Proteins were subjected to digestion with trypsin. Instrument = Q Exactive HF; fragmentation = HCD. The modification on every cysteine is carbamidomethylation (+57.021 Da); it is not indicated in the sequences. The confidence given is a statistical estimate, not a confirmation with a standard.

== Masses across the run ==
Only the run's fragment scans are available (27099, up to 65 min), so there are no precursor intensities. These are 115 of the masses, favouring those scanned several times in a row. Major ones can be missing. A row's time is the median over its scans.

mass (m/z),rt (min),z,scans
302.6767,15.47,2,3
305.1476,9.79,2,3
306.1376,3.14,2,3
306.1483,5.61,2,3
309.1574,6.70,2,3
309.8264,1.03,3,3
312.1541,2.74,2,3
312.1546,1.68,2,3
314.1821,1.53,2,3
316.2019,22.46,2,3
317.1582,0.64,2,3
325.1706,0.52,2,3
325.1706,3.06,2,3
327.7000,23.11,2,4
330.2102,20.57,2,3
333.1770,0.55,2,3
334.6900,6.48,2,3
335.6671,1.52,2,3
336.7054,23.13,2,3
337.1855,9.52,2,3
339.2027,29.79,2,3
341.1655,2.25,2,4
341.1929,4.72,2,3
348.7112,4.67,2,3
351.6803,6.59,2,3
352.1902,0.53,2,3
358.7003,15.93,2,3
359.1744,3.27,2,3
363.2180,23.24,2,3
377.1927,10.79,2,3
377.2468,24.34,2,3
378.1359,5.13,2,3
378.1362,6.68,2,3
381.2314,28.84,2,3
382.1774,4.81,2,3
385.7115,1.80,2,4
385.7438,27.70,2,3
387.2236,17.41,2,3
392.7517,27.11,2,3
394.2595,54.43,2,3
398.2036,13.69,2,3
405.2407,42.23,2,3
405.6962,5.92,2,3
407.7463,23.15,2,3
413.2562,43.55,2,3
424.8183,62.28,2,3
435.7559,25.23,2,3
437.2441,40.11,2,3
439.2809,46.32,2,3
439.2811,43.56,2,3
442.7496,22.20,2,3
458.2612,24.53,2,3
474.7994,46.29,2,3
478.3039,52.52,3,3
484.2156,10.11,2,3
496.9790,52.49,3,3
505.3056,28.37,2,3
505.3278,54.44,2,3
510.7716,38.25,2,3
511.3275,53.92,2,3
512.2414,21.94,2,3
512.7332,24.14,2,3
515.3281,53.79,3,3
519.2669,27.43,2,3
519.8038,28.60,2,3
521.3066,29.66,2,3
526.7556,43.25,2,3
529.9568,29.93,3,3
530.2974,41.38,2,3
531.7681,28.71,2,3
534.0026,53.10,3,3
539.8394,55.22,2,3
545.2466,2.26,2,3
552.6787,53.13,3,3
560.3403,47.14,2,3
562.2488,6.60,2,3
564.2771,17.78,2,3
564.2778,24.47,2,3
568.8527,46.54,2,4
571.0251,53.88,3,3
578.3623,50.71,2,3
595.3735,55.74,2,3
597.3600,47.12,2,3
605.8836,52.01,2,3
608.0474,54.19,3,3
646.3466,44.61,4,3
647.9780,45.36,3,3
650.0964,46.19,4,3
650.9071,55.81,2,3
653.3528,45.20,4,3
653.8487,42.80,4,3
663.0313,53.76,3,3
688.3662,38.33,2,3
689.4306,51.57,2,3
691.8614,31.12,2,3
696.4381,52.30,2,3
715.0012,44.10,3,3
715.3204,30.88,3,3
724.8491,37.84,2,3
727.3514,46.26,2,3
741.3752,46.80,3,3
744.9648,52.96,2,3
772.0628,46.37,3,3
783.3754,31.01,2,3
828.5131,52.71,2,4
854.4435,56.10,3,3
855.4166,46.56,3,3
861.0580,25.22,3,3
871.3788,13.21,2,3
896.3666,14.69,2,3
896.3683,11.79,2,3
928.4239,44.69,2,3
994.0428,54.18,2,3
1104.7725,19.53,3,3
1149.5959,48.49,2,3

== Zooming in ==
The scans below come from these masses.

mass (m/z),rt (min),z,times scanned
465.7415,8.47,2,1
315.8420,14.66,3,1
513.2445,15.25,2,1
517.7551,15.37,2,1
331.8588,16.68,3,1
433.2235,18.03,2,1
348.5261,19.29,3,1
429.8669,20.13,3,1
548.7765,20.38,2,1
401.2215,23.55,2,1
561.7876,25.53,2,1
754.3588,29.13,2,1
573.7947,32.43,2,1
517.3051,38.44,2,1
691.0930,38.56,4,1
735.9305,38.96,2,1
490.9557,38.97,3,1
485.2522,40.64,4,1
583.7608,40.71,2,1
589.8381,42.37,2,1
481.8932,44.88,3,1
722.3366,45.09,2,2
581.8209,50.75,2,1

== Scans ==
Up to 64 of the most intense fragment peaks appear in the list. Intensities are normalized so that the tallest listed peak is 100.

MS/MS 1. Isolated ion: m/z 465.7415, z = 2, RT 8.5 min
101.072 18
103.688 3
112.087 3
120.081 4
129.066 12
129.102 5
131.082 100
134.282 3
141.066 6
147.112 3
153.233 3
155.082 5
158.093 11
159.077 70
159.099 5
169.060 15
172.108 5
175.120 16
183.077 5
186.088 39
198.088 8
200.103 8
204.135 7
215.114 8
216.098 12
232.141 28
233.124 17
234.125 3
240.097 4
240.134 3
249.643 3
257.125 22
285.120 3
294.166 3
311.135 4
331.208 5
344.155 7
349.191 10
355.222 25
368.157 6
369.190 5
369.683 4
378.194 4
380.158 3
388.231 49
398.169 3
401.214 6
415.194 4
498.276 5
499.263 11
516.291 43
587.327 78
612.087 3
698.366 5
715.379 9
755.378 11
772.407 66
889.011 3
Interpretation: SAGQAQGVGR (confidence 99%)
Identified fragments: a2 = 131.082; y6 = 587.327; b2 = 159.077; y8 = 772.407; y4 = 388.231; y5 = 516.291; int(GQ) = 186.088; y2 = 232.141; int(AGQ) = 257.125; imm(Q) = 101.072; y1 = 175.120; int(AG) = 129.066; b3 = 216.098; y5-17 = 499.263; y8-17 = 755.378; y1-17 = 158.093; y7 = 715.379; y2-17 = 215.114; int(QA) = 200.103; b3-18 = 198.088; b4 = 344.155; b2-18 = 141.066; y3 = 331.208; int(QA-28) = 172.108; y7-17 = 698.366; b5 = 415.194; y8-17^2 = 378.194; imm(R-17) = 112.087; y6^2 = 294.166; b5-17 = 398.169

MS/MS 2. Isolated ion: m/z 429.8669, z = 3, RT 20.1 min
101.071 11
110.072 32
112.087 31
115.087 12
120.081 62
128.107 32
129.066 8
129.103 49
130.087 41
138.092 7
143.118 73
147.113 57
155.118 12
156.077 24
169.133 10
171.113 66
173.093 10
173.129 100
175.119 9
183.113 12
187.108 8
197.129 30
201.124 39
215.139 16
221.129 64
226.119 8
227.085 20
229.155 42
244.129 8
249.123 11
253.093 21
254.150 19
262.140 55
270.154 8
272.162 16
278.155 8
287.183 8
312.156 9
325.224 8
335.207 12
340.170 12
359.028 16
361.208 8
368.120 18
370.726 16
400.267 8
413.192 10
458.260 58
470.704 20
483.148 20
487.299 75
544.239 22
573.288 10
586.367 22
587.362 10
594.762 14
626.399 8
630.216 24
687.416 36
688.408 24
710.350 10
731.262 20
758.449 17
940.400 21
Interpretation: VTFDDHDPVDK (confidence 99%)
Identified fragments: a2 = 173.129; imm(F) = 120.081; y4 = 458.260; y1 = 147.113; y2 = 262.140; y1-18 = 129.103; y1-17 = 130.087; b2 = 201.124; imm(H) = 110.072; y9^2 = 544.239; y8 = 940.400; y8^2 = 470.704; int(DDHD) = 483.148; int(DDH) = 368.120; y10^2 = 594.762; b2-18 = 183.113; y6 = 710.350; y7^2 = 413.192; y5 = 573.288; int(DPV) = 312.156; y3 = 361.208; y2-18 = 244.129

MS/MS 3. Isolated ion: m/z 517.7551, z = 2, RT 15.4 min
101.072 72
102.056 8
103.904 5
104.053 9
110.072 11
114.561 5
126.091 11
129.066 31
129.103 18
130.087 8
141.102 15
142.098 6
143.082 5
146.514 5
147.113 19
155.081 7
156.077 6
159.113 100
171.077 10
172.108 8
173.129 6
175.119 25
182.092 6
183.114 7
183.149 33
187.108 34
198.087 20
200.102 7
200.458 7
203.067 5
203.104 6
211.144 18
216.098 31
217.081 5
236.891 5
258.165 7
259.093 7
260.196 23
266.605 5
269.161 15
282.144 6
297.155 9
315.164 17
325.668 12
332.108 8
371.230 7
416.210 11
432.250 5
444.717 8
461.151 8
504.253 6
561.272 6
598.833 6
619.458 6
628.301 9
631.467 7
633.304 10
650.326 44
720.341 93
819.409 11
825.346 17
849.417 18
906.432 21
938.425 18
Interpretation: GASVSDEELK (confidence 99%)
Identified fragments: y6 = 720.341; a2 = 101.072; b3 = 216.098; b2 = 129.066; y2 = 260.196; y8 = 906.432; b3-18 = 198.087; y1 = 147.113; y1-18 = 129.103; b4 = 315.164; y7 = 819.409; y5 = 633.304; b4-18 = 297.155; y1-17 = 130.087; imm(E) = 102.056; int(SDEE) = 461.151; y8-18^2 = 444.717; int(SDE) = 332.108; y3-18 = 371.230

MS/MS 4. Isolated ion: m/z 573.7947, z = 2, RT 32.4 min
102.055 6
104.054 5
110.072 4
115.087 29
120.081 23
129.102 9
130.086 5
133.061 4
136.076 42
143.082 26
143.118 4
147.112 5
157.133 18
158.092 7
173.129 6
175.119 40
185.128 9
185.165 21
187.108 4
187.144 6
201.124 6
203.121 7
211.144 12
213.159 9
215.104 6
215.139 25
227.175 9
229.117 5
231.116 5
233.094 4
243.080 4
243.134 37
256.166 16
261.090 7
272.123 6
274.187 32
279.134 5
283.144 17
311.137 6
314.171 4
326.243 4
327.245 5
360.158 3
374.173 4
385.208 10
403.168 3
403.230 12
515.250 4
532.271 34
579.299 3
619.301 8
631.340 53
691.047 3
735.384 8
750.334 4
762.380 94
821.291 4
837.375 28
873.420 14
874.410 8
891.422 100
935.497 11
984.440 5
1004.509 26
Interpretation: AAIEMVEEVR (confidence 99%)
Identified fragments: y7 = 891.422; y6 = 762.380; y5 = 631.340; y1 = 175.119; int(IE) = 243.134; y4 = 532.271; y2 = 274.187; a2 = 115.087; y8 = 1004.509; b2 = 143.082; int(IE-28) = 215.139; int(AI-28) = 157.133; b3 = 256.166; y7-18 = 873.420; y3 = 403.230; b4 = 385.208; int(AI) = 185.128; int(EM) = 261.090; y1-17 = 158.092; int(MV-28) = 203.121; imm(E) = 102.055; int(VE-28) = 201.124; int(MV) = 231.116; int(VE) = 229.117; imm(M) = 104.054; int(AIE) = 314.171; int(EM-28) = 233.094; y4-17 = 515.250; int(IEM) = 374.173; int(EM-18) = 243.080; int(EMV) = 360.158

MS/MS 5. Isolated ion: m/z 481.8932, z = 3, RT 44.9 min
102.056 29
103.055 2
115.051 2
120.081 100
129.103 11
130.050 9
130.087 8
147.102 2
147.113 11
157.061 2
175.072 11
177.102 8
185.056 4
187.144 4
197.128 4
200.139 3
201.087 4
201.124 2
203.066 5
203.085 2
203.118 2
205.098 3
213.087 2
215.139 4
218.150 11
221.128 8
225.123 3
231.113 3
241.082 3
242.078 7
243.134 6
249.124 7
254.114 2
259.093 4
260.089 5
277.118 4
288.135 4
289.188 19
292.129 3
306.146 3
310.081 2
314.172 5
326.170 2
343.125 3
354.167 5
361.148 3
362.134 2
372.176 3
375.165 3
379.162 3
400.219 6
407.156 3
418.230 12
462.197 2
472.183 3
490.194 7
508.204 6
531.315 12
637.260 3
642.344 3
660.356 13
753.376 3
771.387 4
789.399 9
Interpretation: DSGFTFEELEAAK (confidence 99%)
Identified fragments: imm(F) = 120.081; imm(E) = 102.056; y3 = 289.188; y6 = 660.356; y4 = 418.230; y5 = 531.315; y1 = 147.113; y2 = 218.150; a2 = 175.072; y1-18 = 129.103; y7 = 789.399; int(FT-28) = 221.128; y1-17 = 130.087; int(GF-28) = 177.102; int(FT) = 249.124; b5-18 = 490.194; b3-18 = 242.078; y4-18 = 400.219; int(EL) = 243.134; b5 = 508.204; int(EEL-18) = 354.167; b3 = 260.089; b2 = 203.066; int(LEA) = 314.172; b2-18 = 185.056; int(EL-28) = 215.139; int(FE) = 277.118; int(EA) = 201.087; int(GFT-18) = 288.135; y7-18 = 771.387; int(EE) = 259.093; int(FT-18) = 231.113; int(GFT) = 306.146; int(EEL) = 372.176; a4 = 379.162; int(EE-18) = 241.082; y6-18 = 642.344; y2-18 = 200.139; b6-18 = 637.260; int(EL-18) = 225.123; b4 = 407.156; int(GF) = 205.098; int(SGF) = 292.129; y2-17 = 201.124

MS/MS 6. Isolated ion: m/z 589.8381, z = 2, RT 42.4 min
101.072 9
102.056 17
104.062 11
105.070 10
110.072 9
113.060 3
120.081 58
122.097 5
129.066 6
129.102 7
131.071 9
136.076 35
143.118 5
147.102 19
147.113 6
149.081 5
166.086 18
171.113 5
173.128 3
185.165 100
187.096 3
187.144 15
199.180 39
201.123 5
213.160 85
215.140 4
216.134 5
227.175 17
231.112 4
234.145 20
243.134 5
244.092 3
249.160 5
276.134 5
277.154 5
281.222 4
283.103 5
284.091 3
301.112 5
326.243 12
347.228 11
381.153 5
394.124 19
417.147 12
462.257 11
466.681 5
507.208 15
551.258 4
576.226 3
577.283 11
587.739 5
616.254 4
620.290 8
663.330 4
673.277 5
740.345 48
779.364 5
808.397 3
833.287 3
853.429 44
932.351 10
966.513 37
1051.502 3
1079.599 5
Interpretation: VLIIYDDLSK (confidence 99%)
Identified fragments: a2 = 185.165; b2 = 213.160; y6 = 740.345; y7 = 853.429; int(LI-28) = 199.180; y8 = 966.513; imm(Y) = 136.076; y2 = 234.145; int(YDD) = 394.124; int(LI) = 227.175; int(IYDD) = 507.208; b3 = 326.243; y5 = 577.283; y4 = 462.257; y3 = 347.228; y1-18 = 129.102; y1 = 147.113; int(IY) = 277.154; int(IY-28) = 249.160; int(LS) = 201.123; y9 = 1079.599; y2-18 = 216.134; int(LS-28) = 173.128

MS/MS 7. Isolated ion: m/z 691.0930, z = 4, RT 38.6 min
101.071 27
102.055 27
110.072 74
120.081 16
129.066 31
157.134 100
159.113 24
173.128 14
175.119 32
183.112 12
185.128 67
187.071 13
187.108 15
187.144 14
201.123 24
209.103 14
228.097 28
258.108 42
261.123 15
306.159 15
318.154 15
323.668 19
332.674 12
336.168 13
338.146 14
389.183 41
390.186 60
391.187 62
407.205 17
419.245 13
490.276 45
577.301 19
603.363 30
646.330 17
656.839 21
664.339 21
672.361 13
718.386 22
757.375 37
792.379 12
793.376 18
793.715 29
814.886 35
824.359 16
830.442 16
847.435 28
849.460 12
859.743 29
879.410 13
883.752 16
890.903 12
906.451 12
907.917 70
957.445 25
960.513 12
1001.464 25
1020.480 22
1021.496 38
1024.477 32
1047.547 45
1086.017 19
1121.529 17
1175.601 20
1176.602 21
Interpretation: IAPTHAGISVGEDGGSHQSIEDIALMR (confidence 99%)
Identified fragments: a2 = 157.134; imm(H) = 110.072; y17^2 = 907.917; b2 = 185.128; y4 = 490.276; y9 = 1047.547; y14^2 = 757.375; y15^2 = 814.886; y1 = 175.119; int(AG) = 129.066; y5 = 603.363; y23^3 = 793.715; y25^3 = 859.743; y7 = 847.435; imm(Q) = 101.071; imm(E) = 102.055; y18^2 = 957.445; int(IS) = 201.123; int(SV-28) = 159.113; y6 = 718.386; y11^2 = 656.839; y10+i = 1176.602; y10 = 1175.601; y21^2 = 1086.017; y22^2 = 1121.529; int(APTH) = 407.205; b9-18 = 830.442; y2 = 306.159; int(SV) = 187.108; int(PTH-18) = 318.154; int(HA) = 209.103; int(IS-28) = 173.128; int(PTH) = 336.168; y3 = 419.245; y16^2 = 879.410; int(GE) = 187.071; y8 = 960.513; int(IS-18) = 183.112

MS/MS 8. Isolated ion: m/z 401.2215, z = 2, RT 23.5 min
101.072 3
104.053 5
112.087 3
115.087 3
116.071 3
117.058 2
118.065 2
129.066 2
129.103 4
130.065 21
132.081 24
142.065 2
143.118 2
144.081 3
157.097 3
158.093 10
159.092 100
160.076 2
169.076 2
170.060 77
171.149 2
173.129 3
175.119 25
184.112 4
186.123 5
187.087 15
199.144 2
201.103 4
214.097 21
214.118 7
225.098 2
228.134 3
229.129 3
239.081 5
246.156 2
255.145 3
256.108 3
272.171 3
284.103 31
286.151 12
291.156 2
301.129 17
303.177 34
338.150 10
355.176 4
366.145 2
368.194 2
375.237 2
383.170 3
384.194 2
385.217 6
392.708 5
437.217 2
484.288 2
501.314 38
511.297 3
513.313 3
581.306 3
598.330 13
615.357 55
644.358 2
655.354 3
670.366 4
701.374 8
Interpretation: WNVVGAR (confidence 99%)
Identified fragments: imm(W) = 159.092; y6 = 615.357; y5 = 501.314; y3 = 303.177; b2-17 = 284.103; y1 = 175.119; b2 = 301.129; y6-17 = 598.330; y3-17 = 286.151; y1-17 = 158.093; int(NV) = 214.118; y4-17 = 385.217; prec-17^2 = 392.708; int(NV-28) = 186.123; int(VG-28) = 129.103; y2-17 = 229.129; int(VG) = 157.097; imm(R-17) = 112.087; b3-17 = 383.170; int(GA-28) = 101.072; int(VGA) = 228.134; y2 = 246.156; int(GA) = 129.066; int(VV-28) = 171.149; int(VV) = 199.144; y5-17 = 484.288

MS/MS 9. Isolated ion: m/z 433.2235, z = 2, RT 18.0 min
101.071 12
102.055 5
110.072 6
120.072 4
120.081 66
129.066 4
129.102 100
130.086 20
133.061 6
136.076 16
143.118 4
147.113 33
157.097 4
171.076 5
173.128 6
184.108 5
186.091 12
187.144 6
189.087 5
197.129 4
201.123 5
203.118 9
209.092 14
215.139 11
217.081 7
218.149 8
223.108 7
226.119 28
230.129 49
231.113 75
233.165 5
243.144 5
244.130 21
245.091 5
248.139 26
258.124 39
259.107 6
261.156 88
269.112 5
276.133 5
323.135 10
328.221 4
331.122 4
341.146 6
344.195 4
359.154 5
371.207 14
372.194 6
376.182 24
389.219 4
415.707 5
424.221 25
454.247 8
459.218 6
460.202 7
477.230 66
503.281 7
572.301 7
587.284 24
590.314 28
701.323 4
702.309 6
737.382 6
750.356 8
Interpretation: QFLTDNK (confidence 99%)
Identified fragments: y1-18 = 129.102; y2 = 261.156; y4 = 477.230; imm(F) = 120.081; b2-18 = 258.124; y1 = 147.113; y5 = 590.314; a2 = 248.139; prec-18^2 = 424.221; y3 = 376.182; b5-18 = 587.284; y2-17 = 244.130; y1-17 = 130.086; b3-18 = 371.207; a1 = 101.071; int(LT) = 215.139; int(TD) = 217.081; y5-18 = 572.301; y4-17 = 460.202; int(LT-28) = 187.144; b2-17 = 259.107; b3-17 = 372.194; y4-18 = 459.218; y6 = 737.382; b6-17 = 702.309; b2 = 276.133; y3-17 = 359.154; int(TD-28) = 189.087; y2-18 = 243.144; b6-18 = 701.323; int(LT-18) = 197.129; int(TDN) = 331.122; b3 = 389.219

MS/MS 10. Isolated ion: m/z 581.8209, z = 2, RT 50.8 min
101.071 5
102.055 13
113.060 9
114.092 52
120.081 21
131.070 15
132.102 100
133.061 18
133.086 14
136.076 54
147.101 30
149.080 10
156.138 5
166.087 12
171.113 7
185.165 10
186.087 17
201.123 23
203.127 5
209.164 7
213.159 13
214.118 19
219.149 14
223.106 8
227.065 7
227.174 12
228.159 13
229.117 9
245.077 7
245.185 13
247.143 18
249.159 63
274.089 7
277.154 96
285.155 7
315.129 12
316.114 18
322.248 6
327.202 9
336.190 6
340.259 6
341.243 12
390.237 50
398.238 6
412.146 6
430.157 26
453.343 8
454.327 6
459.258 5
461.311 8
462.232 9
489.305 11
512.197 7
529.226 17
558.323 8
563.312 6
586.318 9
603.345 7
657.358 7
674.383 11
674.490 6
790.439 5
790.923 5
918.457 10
Interpretation: YLIVNAEDIL (confidence 99%)
Identified fragments: y1 = 132.102; b2 = 277.154; a2 = 249.159; imm(Y) = 136.076; y1-18 = 114.092; b3 = 390.237; int(NAED) = 430.157; int(DI-28) = 201.123; int(VN) = 214.118; int(AED) = 316.114; int(NA) = 186.087; int(IV) = 213.159; y2 = 245.185; imm(E) = 102.055; y2-18 = 227.174; int(NAE) = 315.129; b6 = 674.383; b4 = 489.305; b8 = 918.457; int(IV-28) = 185.165; int(IVN) = 327.202; b5-17 = 586.318; int(DI) = 229.117; a4 = 461.311; int(VNA) = 285.155; b5 = 603.345; int(ED-18) = 227.065; b6-17 = 657.358; int(ED) = 245.077; int(IVNA) = 398.238

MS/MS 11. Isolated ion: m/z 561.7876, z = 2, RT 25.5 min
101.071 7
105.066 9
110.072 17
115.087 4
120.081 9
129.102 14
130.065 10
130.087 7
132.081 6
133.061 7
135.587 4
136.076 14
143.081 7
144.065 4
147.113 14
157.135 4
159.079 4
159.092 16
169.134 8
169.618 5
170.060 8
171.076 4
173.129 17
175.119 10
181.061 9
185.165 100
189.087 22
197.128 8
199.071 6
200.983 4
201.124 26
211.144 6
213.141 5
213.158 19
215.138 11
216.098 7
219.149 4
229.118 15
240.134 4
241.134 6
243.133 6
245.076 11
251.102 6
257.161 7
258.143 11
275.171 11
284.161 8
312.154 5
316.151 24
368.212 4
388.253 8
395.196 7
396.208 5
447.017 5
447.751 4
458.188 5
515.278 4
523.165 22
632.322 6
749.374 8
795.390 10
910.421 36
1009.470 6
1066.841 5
Interpretation: LVDYDEIQK (confidence 99%)
Identified fragments: a2 = 185.165; y7 = 910.421; int(DYDE) = 523.165; b2 = 213.158; y1-18 = 129.102; imm(Y) = 136.076; y1 = 147.113; y2 = 275.171; y2-17 = 258.143; y6 = 795.390; y3 = 388.253; imm(Q) = 101.071; y1-17 = 130.087; y2-18 = 257.161; y5 = 632.322; y8 = 1009.470

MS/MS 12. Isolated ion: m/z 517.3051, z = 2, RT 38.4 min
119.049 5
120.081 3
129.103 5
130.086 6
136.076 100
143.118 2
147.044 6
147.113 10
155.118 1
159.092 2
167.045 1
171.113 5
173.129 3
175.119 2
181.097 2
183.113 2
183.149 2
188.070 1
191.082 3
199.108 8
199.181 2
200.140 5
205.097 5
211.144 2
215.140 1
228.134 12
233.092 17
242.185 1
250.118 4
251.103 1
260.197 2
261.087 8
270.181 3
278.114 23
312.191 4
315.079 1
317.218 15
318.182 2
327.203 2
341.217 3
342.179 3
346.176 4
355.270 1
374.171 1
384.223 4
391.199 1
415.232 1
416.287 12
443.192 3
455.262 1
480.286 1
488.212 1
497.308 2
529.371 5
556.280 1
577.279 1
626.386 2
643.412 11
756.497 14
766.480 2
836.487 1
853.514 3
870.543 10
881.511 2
Interpretation: YNINIVGIK (confidence 99%)
Identified fragments: imm(Y) = 136.076; b2 = 278.114; y3 = 317.218; y7 = 756.497; y4 = 416.287; int(NI) = 228.134; y6 = 643.412; y1 = 147.113; y8 = 870.543; b2-17 = 261.087; y1-17 = 130.086; int(NI-28) = 200.140; y1-18 = 129.103; int(GI) = 171.113; y5 = 529.371; a2 = 250.118; int(NIVG) = 384.223; y8-17 = 853.514; int(INI) = 341.217; int(NIN) = 342.179; int(IVG) = 270.181; y2 = 260.197; int(GI-28) = 143.118; int(NIV) = 327.203; y6-17 = 626.386; b4-17 = 488.212; int(NINI) = 455.262; b3-17 = 374.171; y2-18 = 242.185; b3 = 391.199

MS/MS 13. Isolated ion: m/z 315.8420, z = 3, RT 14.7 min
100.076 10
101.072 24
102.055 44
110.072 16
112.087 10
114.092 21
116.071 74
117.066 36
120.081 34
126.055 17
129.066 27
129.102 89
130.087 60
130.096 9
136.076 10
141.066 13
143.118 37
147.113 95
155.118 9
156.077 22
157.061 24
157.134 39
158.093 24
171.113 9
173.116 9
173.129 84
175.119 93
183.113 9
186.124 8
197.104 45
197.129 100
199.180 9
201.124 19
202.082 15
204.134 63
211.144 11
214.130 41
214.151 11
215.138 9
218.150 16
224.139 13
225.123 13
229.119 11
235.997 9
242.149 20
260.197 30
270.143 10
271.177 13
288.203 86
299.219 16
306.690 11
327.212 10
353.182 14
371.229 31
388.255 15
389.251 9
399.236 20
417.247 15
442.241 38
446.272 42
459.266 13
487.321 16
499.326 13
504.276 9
Interpretation: GRLDSELR (confidence 90%)
Identified fragments: y1 = 175.119; y2 = 288.203; b2-17 = 197.104; imm(E) = 102.055; b2 = 214.130; b4 = 442.241; y1-17 = 158.093; y3-18 = 399.236; a3 = 299.219; y3 = 417.247; y2-17 = 271.177; imm(R-17) = 112.087; b3 = 327.212; y4 = 504.276

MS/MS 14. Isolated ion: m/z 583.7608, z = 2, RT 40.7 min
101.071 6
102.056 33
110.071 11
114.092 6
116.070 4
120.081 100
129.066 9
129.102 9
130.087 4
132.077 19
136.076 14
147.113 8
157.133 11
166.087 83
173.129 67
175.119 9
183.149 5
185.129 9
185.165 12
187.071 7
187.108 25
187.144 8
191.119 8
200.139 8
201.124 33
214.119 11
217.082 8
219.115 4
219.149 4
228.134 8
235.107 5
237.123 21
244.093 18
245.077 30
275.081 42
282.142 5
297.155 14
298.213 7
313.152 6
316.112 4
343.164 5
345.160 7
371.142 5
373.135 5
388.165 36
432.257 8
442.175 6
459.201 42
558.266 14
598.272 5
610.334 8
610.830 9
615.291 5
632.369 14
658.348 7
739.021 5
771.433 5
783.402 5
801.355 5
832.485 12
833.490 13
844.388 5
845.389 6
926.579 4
Interpretation: NCLAVGADEAF (confidence 99%)
Identified fragments: imm(F) = 120.081; y1 = 166.087; b2 = 275.081; b4 = 459.201; b3 = 388.165; imm(E) = 102.056; y2 = 237.123; int(GAD) = 244.093; b5 = 558.266; int(AVG) = 228.134; int(CLA) = 345.160; b4-17 = 442.175; b3-17 = 371.142; int(VGAD) = 343.164; b6 = 615.291; int(GADE) = 373.135; b8 = 801.355; y2-18 = 219.115; int(ADE) = 316.112

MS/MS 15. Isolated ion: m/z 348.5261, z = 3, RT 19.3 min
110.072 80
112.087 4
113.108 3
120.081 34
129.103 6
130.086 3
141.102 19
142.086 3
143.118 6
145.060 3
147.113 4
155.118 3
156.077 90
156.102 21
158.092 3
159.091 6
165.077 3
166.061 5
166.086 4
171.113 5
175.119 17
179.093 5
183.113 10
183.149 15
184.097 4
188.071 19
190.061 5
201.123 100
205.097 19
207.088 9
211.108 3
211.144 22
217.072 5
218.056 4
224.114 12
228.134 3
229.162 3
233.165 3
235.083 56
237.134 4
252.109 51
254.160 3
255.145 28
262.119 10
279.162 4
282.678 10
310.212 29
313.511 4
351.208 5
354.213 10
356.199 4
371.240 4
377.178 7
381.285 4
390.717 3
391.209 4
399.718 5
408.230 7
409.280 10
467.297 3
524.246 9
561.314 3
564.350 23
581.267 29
Interpretation: DINHPIVVH (confidence 99%)
Identified fragments: a2 = 201.123; y1 = 156.077; imm(H) = 110.072; int(NH) = 252.109; int(PIV) = 310.212; y2 = 255.145; y5 = 564.350; int(PI) = 211.144; int(PI-28) = 183.149; int(NH-28) = 224.114; y3 = 354.213; int(PIVV) = 409.280; y5^2 = 282.678; y7^2 = 408.230; y6^2 = 351.208; y7-17^2 = 399.718; y2-18 = 237.134; y4 = 467.297; b2-18 = 211.108; int(IN) = 228.134

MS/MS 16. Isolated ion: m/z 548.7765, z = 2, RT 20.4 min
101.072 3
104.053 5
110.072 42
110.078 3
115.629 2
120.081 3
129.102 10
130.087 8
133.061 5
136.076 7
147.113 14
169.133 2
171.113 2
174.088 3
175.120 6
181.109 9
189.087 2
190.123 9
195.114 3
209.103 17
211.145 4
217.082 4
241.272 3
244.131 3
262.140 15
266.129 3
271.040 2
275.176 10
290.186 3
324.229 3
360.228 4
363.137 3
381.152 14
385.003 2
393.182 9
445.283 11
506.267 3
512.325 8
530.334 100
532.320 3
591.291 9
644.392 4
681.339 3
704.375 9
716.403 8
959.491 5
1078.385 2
Interpretation: HAGDPLIMDK (confidence 99%)
Identified fragments: imm(H) = 110.072; b2 = 209.103; y2 = 262.140; y1 = 147.113; b4 = 381.152; y1-18 = 129.102; b6 = 591.291; y3 = 393.182; b7 = 704.375; a2 = 181.109; y1-17 = 130.087; y6 = 716.403; imm(M) = 104.053; y9 = 959.491; int(PL) = 211.145; int(PLI) = 324.229; b4-18 = 363.137; y4 = 506.267; y2-18 = 244.131; b3 = 266.129

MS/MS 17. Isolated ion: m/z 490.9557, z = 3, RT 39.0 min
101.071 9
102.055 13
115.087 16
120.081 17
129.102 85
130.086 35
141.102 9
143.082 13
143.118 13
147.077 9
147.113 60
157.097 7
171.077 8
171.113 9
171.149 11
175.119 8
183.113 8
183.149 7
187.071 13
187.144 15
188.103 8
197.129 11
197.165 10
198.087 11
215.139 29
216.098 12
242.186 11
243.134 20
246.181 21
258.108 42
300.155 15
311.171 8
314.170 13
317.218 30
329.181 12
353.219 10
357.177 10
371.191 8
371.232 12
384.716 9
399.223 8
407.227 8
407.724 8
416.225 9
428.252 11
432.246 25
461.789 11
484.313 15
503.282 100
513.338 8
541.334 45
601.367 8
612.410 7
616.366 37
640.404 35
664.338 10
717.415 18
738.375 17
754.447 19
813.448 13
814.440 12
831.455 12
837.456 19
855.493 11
Interpretation: KLEIGVNTLADAVK (confidence 99%)
Identified fragments: y5 = 503.282; y1-18 = 129.102; y1 = 147.113; b5 = 541.334; int(ADA) = 258.108; y6 = 616.366; b6 = 640.404; y1-17 = 130.086; y3 = 317.218; int(TL) = 215.139; y4 = 432.246; y2 = 246.181; int(LE) = 243.134; b7 = 754.447; y7 = 717.415; int(TL-28) = 187.144; int(EIG) = 300.155; b4 = 484.313; int(IG-28) = 143.118; imm(E) = 102.055; int(AD) = 187.071; y8-18 = 813.448; int(NT) = 216.098; y8 = 831.455; b3 = 371.232; int(NTL) = 329.181; int(TL-18) = 197.129; b8 = 855.493; b2 = 242.186; b8^2 = 428.252; int(NT-18) = 198.087; b3-18 = 353.219; int(ADAV) = 357.177; int(IG) = 171.113; a5 = 513.338; y8-18^2 = 407.227; int(NTL-18) = 311.171; int(LADA) = 371.191; int(EIGV) = 399.223; int(NT-28) = 188.103; a6 = 612.410; int(GV) = 157.097

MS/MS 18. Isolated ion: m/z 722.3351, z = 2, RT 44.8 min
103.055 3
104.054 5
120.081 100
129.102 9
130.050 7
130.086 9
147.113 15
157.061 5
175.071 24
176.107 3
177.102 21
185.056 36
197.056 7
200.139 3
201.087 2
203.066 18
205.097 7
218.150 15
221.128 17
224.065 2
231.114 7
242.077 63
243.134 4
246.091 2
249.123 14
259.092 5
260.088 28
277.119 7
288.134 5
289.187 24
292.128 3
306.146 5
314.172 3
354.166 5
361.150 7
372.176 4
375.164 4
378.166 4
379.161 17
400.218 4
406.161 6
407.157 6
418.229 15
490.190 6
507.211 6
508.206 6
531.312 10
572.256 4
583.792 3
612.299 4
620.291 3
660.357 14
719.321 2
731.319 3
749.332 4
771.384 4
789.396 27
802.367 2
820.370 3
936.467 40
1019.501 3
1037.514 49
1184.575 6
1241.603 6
The same neutral mass as scan 5, in a different charge state and at about the same time. Recurring here: that scan's b5, y1, y2, y3, y4, y5, y6 and y7.
Interpretation: DSGFTFEELEAAK (confidence 99%)
Identified fragments: imm(F) = 120.081; b3-18 = 242.077; y9 = 1037.514; y8 = 936.467; b2-18 = 185.056; b3 = 260.088; y7 = 789.396; a2 = 175.071; y3 = 289.187; int(GF-28) = 177.102; b2 = 203.066; a4 = 379.161; int(FT-28) = 221.128; y1 = 147.113; y4 = 418.229; y2 = 218.150; y6 = 660.357; int(FT) = 249.123; y5 = 531.312; y1-17 = 130.086; y1-18 = 129.102; int(GF) = 205.097; int(FT-18) = 231.114; int(FE) = 277.119; int(FEE) = 406.161; b5 = 508.206; int(TFEE) = 507.211; b4 = 407.157; b5-18 = 490.190; y10 = 1184.575; y11 = 1241.603; int(GFT) = 306.146; int(EE) = 259.092; int(GFT-18) = 288.134; int(EEL-18) = 354.166; int(TFE) = 378.166; int(EL) = 243.134; y4-18 = 400.218; int(EEL) = 372.176; y11-18^2 = 612.299; y7-18 = 771.384; y2-18 = 200.139; int(SGF) = 292.128; int(LEA) = 314.172; y10-18^2 = 583.792; y9-18 = 1019.501; int(EA) = 201.087

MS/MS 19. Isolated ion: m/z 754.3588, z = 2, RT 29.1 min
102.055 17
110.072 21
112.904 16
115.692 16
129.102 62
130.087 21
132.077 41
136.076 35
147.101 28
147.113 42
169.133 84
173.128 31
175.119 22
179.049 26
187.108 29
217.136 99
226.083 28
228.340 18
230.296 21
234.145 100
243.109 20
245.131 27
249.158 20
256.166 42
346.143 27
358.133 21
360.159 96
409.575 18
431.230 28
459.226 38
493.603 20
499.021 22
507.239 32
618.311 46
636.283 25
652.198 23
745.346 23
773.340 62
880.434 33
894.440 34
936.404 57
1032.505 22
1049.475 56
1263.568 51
Interpretation: IMDVLYHETGDSK (confidence 99%)
Identified fragments: y2 = 234.145; a2 = 217.136; b3 = 360.159; y7 = 773.340; y1-18 = 129.102; y8 = 936.404; y1 = 147.113; b4 = 459.226; imm(Y) = 136.076; y5 = 507.239; a4 = 431.230; int(MDV) = 346.143; b2 = 245.131; y6 = 636.283; prec-18^2 = 745.346; imm(H) = 110.072; y1-17 = 130.087; imm(E) = 102.055

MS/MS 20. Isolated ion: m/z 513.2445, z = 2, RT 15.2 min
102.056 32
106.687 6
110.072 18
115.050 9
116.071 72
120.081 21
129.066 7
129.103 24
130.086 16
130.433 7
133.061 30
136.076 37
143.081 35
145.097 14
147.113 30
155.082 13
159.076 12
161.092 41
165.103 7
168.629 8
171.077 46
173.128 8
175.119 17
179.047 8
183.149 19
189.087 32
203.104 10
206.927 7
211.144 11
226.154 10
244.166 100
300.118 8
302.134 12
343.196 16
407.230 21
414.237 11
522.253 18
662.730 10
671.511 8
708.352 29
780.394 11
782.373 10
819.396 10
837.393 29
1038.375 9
Interpretation: STESVDYPK (confidence 99%)
Identified fragments: y2 = 244.166; b2-18 = 171.077; a2 = 161.092; imm(Y) = 136.076; b2 = 189.087; imm(E) = 102.056; y1 = 147.113; y6 = 708.352; y7 = 837.393; y1-18 = 129.103; y3 = 407.230; y4 = 522.253; y1-17 = 130.086; int(SVD) = 302.134; y7-18 = 819.396; y2-18 = 226.154; b3-18 = 300.118

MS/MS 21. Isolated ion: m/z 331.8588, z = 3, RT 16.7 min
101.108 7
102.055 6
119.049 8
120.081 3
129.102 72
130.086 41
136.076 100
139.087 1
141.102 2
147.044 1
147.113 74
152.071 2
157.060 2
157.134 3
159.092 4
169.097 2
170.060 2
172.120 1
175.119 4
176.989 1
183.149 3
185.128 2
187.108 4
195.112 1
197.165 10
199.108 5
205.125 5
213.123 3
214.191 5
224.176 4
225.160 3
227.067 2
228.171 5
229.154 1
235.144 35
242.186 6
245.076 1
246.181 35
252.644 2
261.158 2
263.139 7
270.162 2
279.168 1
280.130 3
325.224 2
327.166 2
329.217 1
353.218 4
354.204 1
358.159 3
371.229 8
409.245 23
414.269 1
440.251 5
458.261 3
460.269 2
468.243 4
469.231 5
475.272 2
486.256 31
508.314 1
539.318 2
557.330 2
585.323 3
Interpretation: KIEDVYVK (confidence 99%)
Identified fragments: imm(Y) = 136.076; y1 = 147.113; y1-18 = 129.102; y1-17 = 130.086; y2 = 246.181; int(VY-28) = 235.144; b4 = 486.256; y3 = 409.245; b3 = 371.229; int(VY) = 263.139; a1 = 101.108; imm(E) = 102.055; b2 = 242.186; y3^2 = 205.125; a2 = 214.191; b4-17 = 469.231; y2-18 = 228.171; b2-18 = 224.176; b4-18 = 468.243; b3-18 = 353.218; b5 = 585.323; b2-17 = 225.160; int(IED) = 358.159; a4 = 458.261; a5 = 557.330; int(ED-18) = 227.067; int(ED) = 245.076; b3-17 = 354.204; y2-17 = 229.154; y4 = 508.314

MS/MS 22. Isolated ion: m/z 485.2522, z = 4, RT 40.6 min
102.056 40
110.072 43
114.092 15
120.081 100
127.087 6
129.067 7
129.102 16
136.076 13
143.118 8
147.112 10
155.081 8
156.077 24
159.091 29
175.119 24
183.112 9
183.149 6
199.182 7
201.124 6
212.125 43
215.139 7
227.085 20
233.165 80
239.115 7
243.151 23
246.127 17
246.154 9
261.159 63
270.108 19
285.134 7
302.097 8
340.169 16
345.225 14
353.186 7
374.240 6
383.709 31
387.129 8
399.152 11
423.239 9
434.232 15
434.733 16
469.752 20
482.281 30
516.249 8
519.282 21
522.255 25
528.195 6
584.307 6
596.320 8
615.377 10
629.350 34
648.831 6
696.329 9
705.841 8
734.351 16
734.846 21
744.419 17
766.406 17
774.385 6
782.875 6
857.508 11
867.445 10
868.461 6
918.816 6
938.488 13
Interpretation: FILPGDEEVATHFHVAR (confidence 99%)
Identified fragments: imm(F) = 120.081; a2 = 233.165; b2 = 261.159; imm(H) = 110.072; imm(E) = 102.056; y5 = 629.350; y6^2 = 383.709; y4 = 482.281; y14^3 = 522.255; y1 = 175.119; b2-18 = 243.151; y13^2+i = 734.846; y9^2 = 519.282; y8^2 = 469.752; int(PGD) = 270.108; y6 = 766.406; y7^2+i = 434.733; y13^2 = 734.351; y7^2 = 434.232; y3 = 345.225; y8 = 938.488; int(PGDE) = 399.152; y7 = 867.445; y2 = 246.154; y12^2 = 705.841; int(PG) = 155.081; int(GDE) = 302.097; int(TH) = 239.115; int(HF) = 285.134; int(PG-28) = 127.087; int(PGDEE) = 528.195; y14^2 = 782.875; b3 = 374.240

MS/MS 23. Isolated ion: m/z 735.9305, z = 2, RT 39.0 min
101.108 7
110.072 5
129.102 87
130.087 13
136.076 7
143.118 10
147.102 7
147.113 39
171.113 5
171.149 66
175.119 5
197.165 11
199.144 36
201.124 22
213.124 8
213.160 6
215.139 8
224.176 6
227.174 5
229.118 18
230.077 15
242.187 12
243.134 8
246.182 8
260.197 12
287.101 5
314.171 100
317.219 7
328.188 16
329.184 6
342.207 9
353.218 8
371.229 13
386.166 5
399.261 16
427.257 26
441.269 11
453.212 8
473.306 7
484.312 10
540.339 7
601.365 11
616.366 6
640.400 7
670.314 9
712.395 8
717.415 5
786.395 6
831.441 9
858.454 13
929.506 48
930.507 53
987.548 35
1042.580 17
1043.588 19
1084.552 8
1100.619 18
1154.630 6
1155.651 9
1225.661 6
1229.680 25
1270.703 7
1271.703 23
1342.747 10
The same neutral mass as scan 17, at another charge and at about the same time. Shared peaks include scan 17's b4, b6, y1, y2, y3, y6, y7 and y8.
Interpretation: KLEIGVNTLADAVK (confidence 99%)
Identified fragments: y1-18 = 129.102; y9 = 930.507; y1 = 147.113; y10 = 987.548; y12 = 1229.680; y11 = 1100.619; y1-17 = 130.087; b3 = 371.229; b2 = 242.187; b4 = 484.312; y13 = 1342.747; y8 = 831.441; b3-18 = 353.218; y2 = 246.182; y3 = 317.219; b6 = 640.400; a1 = 101.108; y6 = 616.366; int(NTL) = 329.184; b12 = 1225.661; b2-18 = 224.176; b11 = 1154.630; y7 = 717.415

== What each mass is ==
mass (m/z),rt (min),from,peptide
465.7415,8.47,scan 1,SAGQAQGVGR
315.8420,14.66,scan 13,GRLDSELR
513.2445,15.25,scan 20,STESVDYPK
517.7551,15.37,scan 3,GASVSDEELK
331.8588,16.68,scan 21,KIEDVYVK
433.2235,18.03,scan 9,QFLTDNK
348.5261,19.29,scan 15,DINHPIVVH
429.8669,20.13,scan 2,VTFDDHDPVDK
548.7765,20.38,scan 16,HAGDPLIMDK
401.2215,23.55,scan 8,WNVVGAR
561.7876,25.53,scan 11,LVDYDEIQK
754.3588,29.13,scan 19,IMDVLYHETGDSK
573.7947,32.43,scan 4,AAIEMVEEVR
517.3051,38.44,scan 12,YNINIVGIK
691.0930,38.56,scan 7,IAPTHAGISVGEDGGSHQSIEDIALMR
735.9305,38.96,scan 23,KLEIGVNTLADAVK
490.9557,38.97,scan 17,KLEIGVNTLADAVK
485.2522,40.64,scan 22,FILPGDEEVATHFHVAR
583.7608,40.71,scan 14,NCLAVGADEAF
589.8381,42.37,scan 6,VLIIYDDLSK
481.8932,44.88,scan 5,DSGFTFEELEAAK
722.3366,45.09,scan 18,DSGFTFEELEAAK
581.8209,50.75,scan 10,YLIVNAEDIL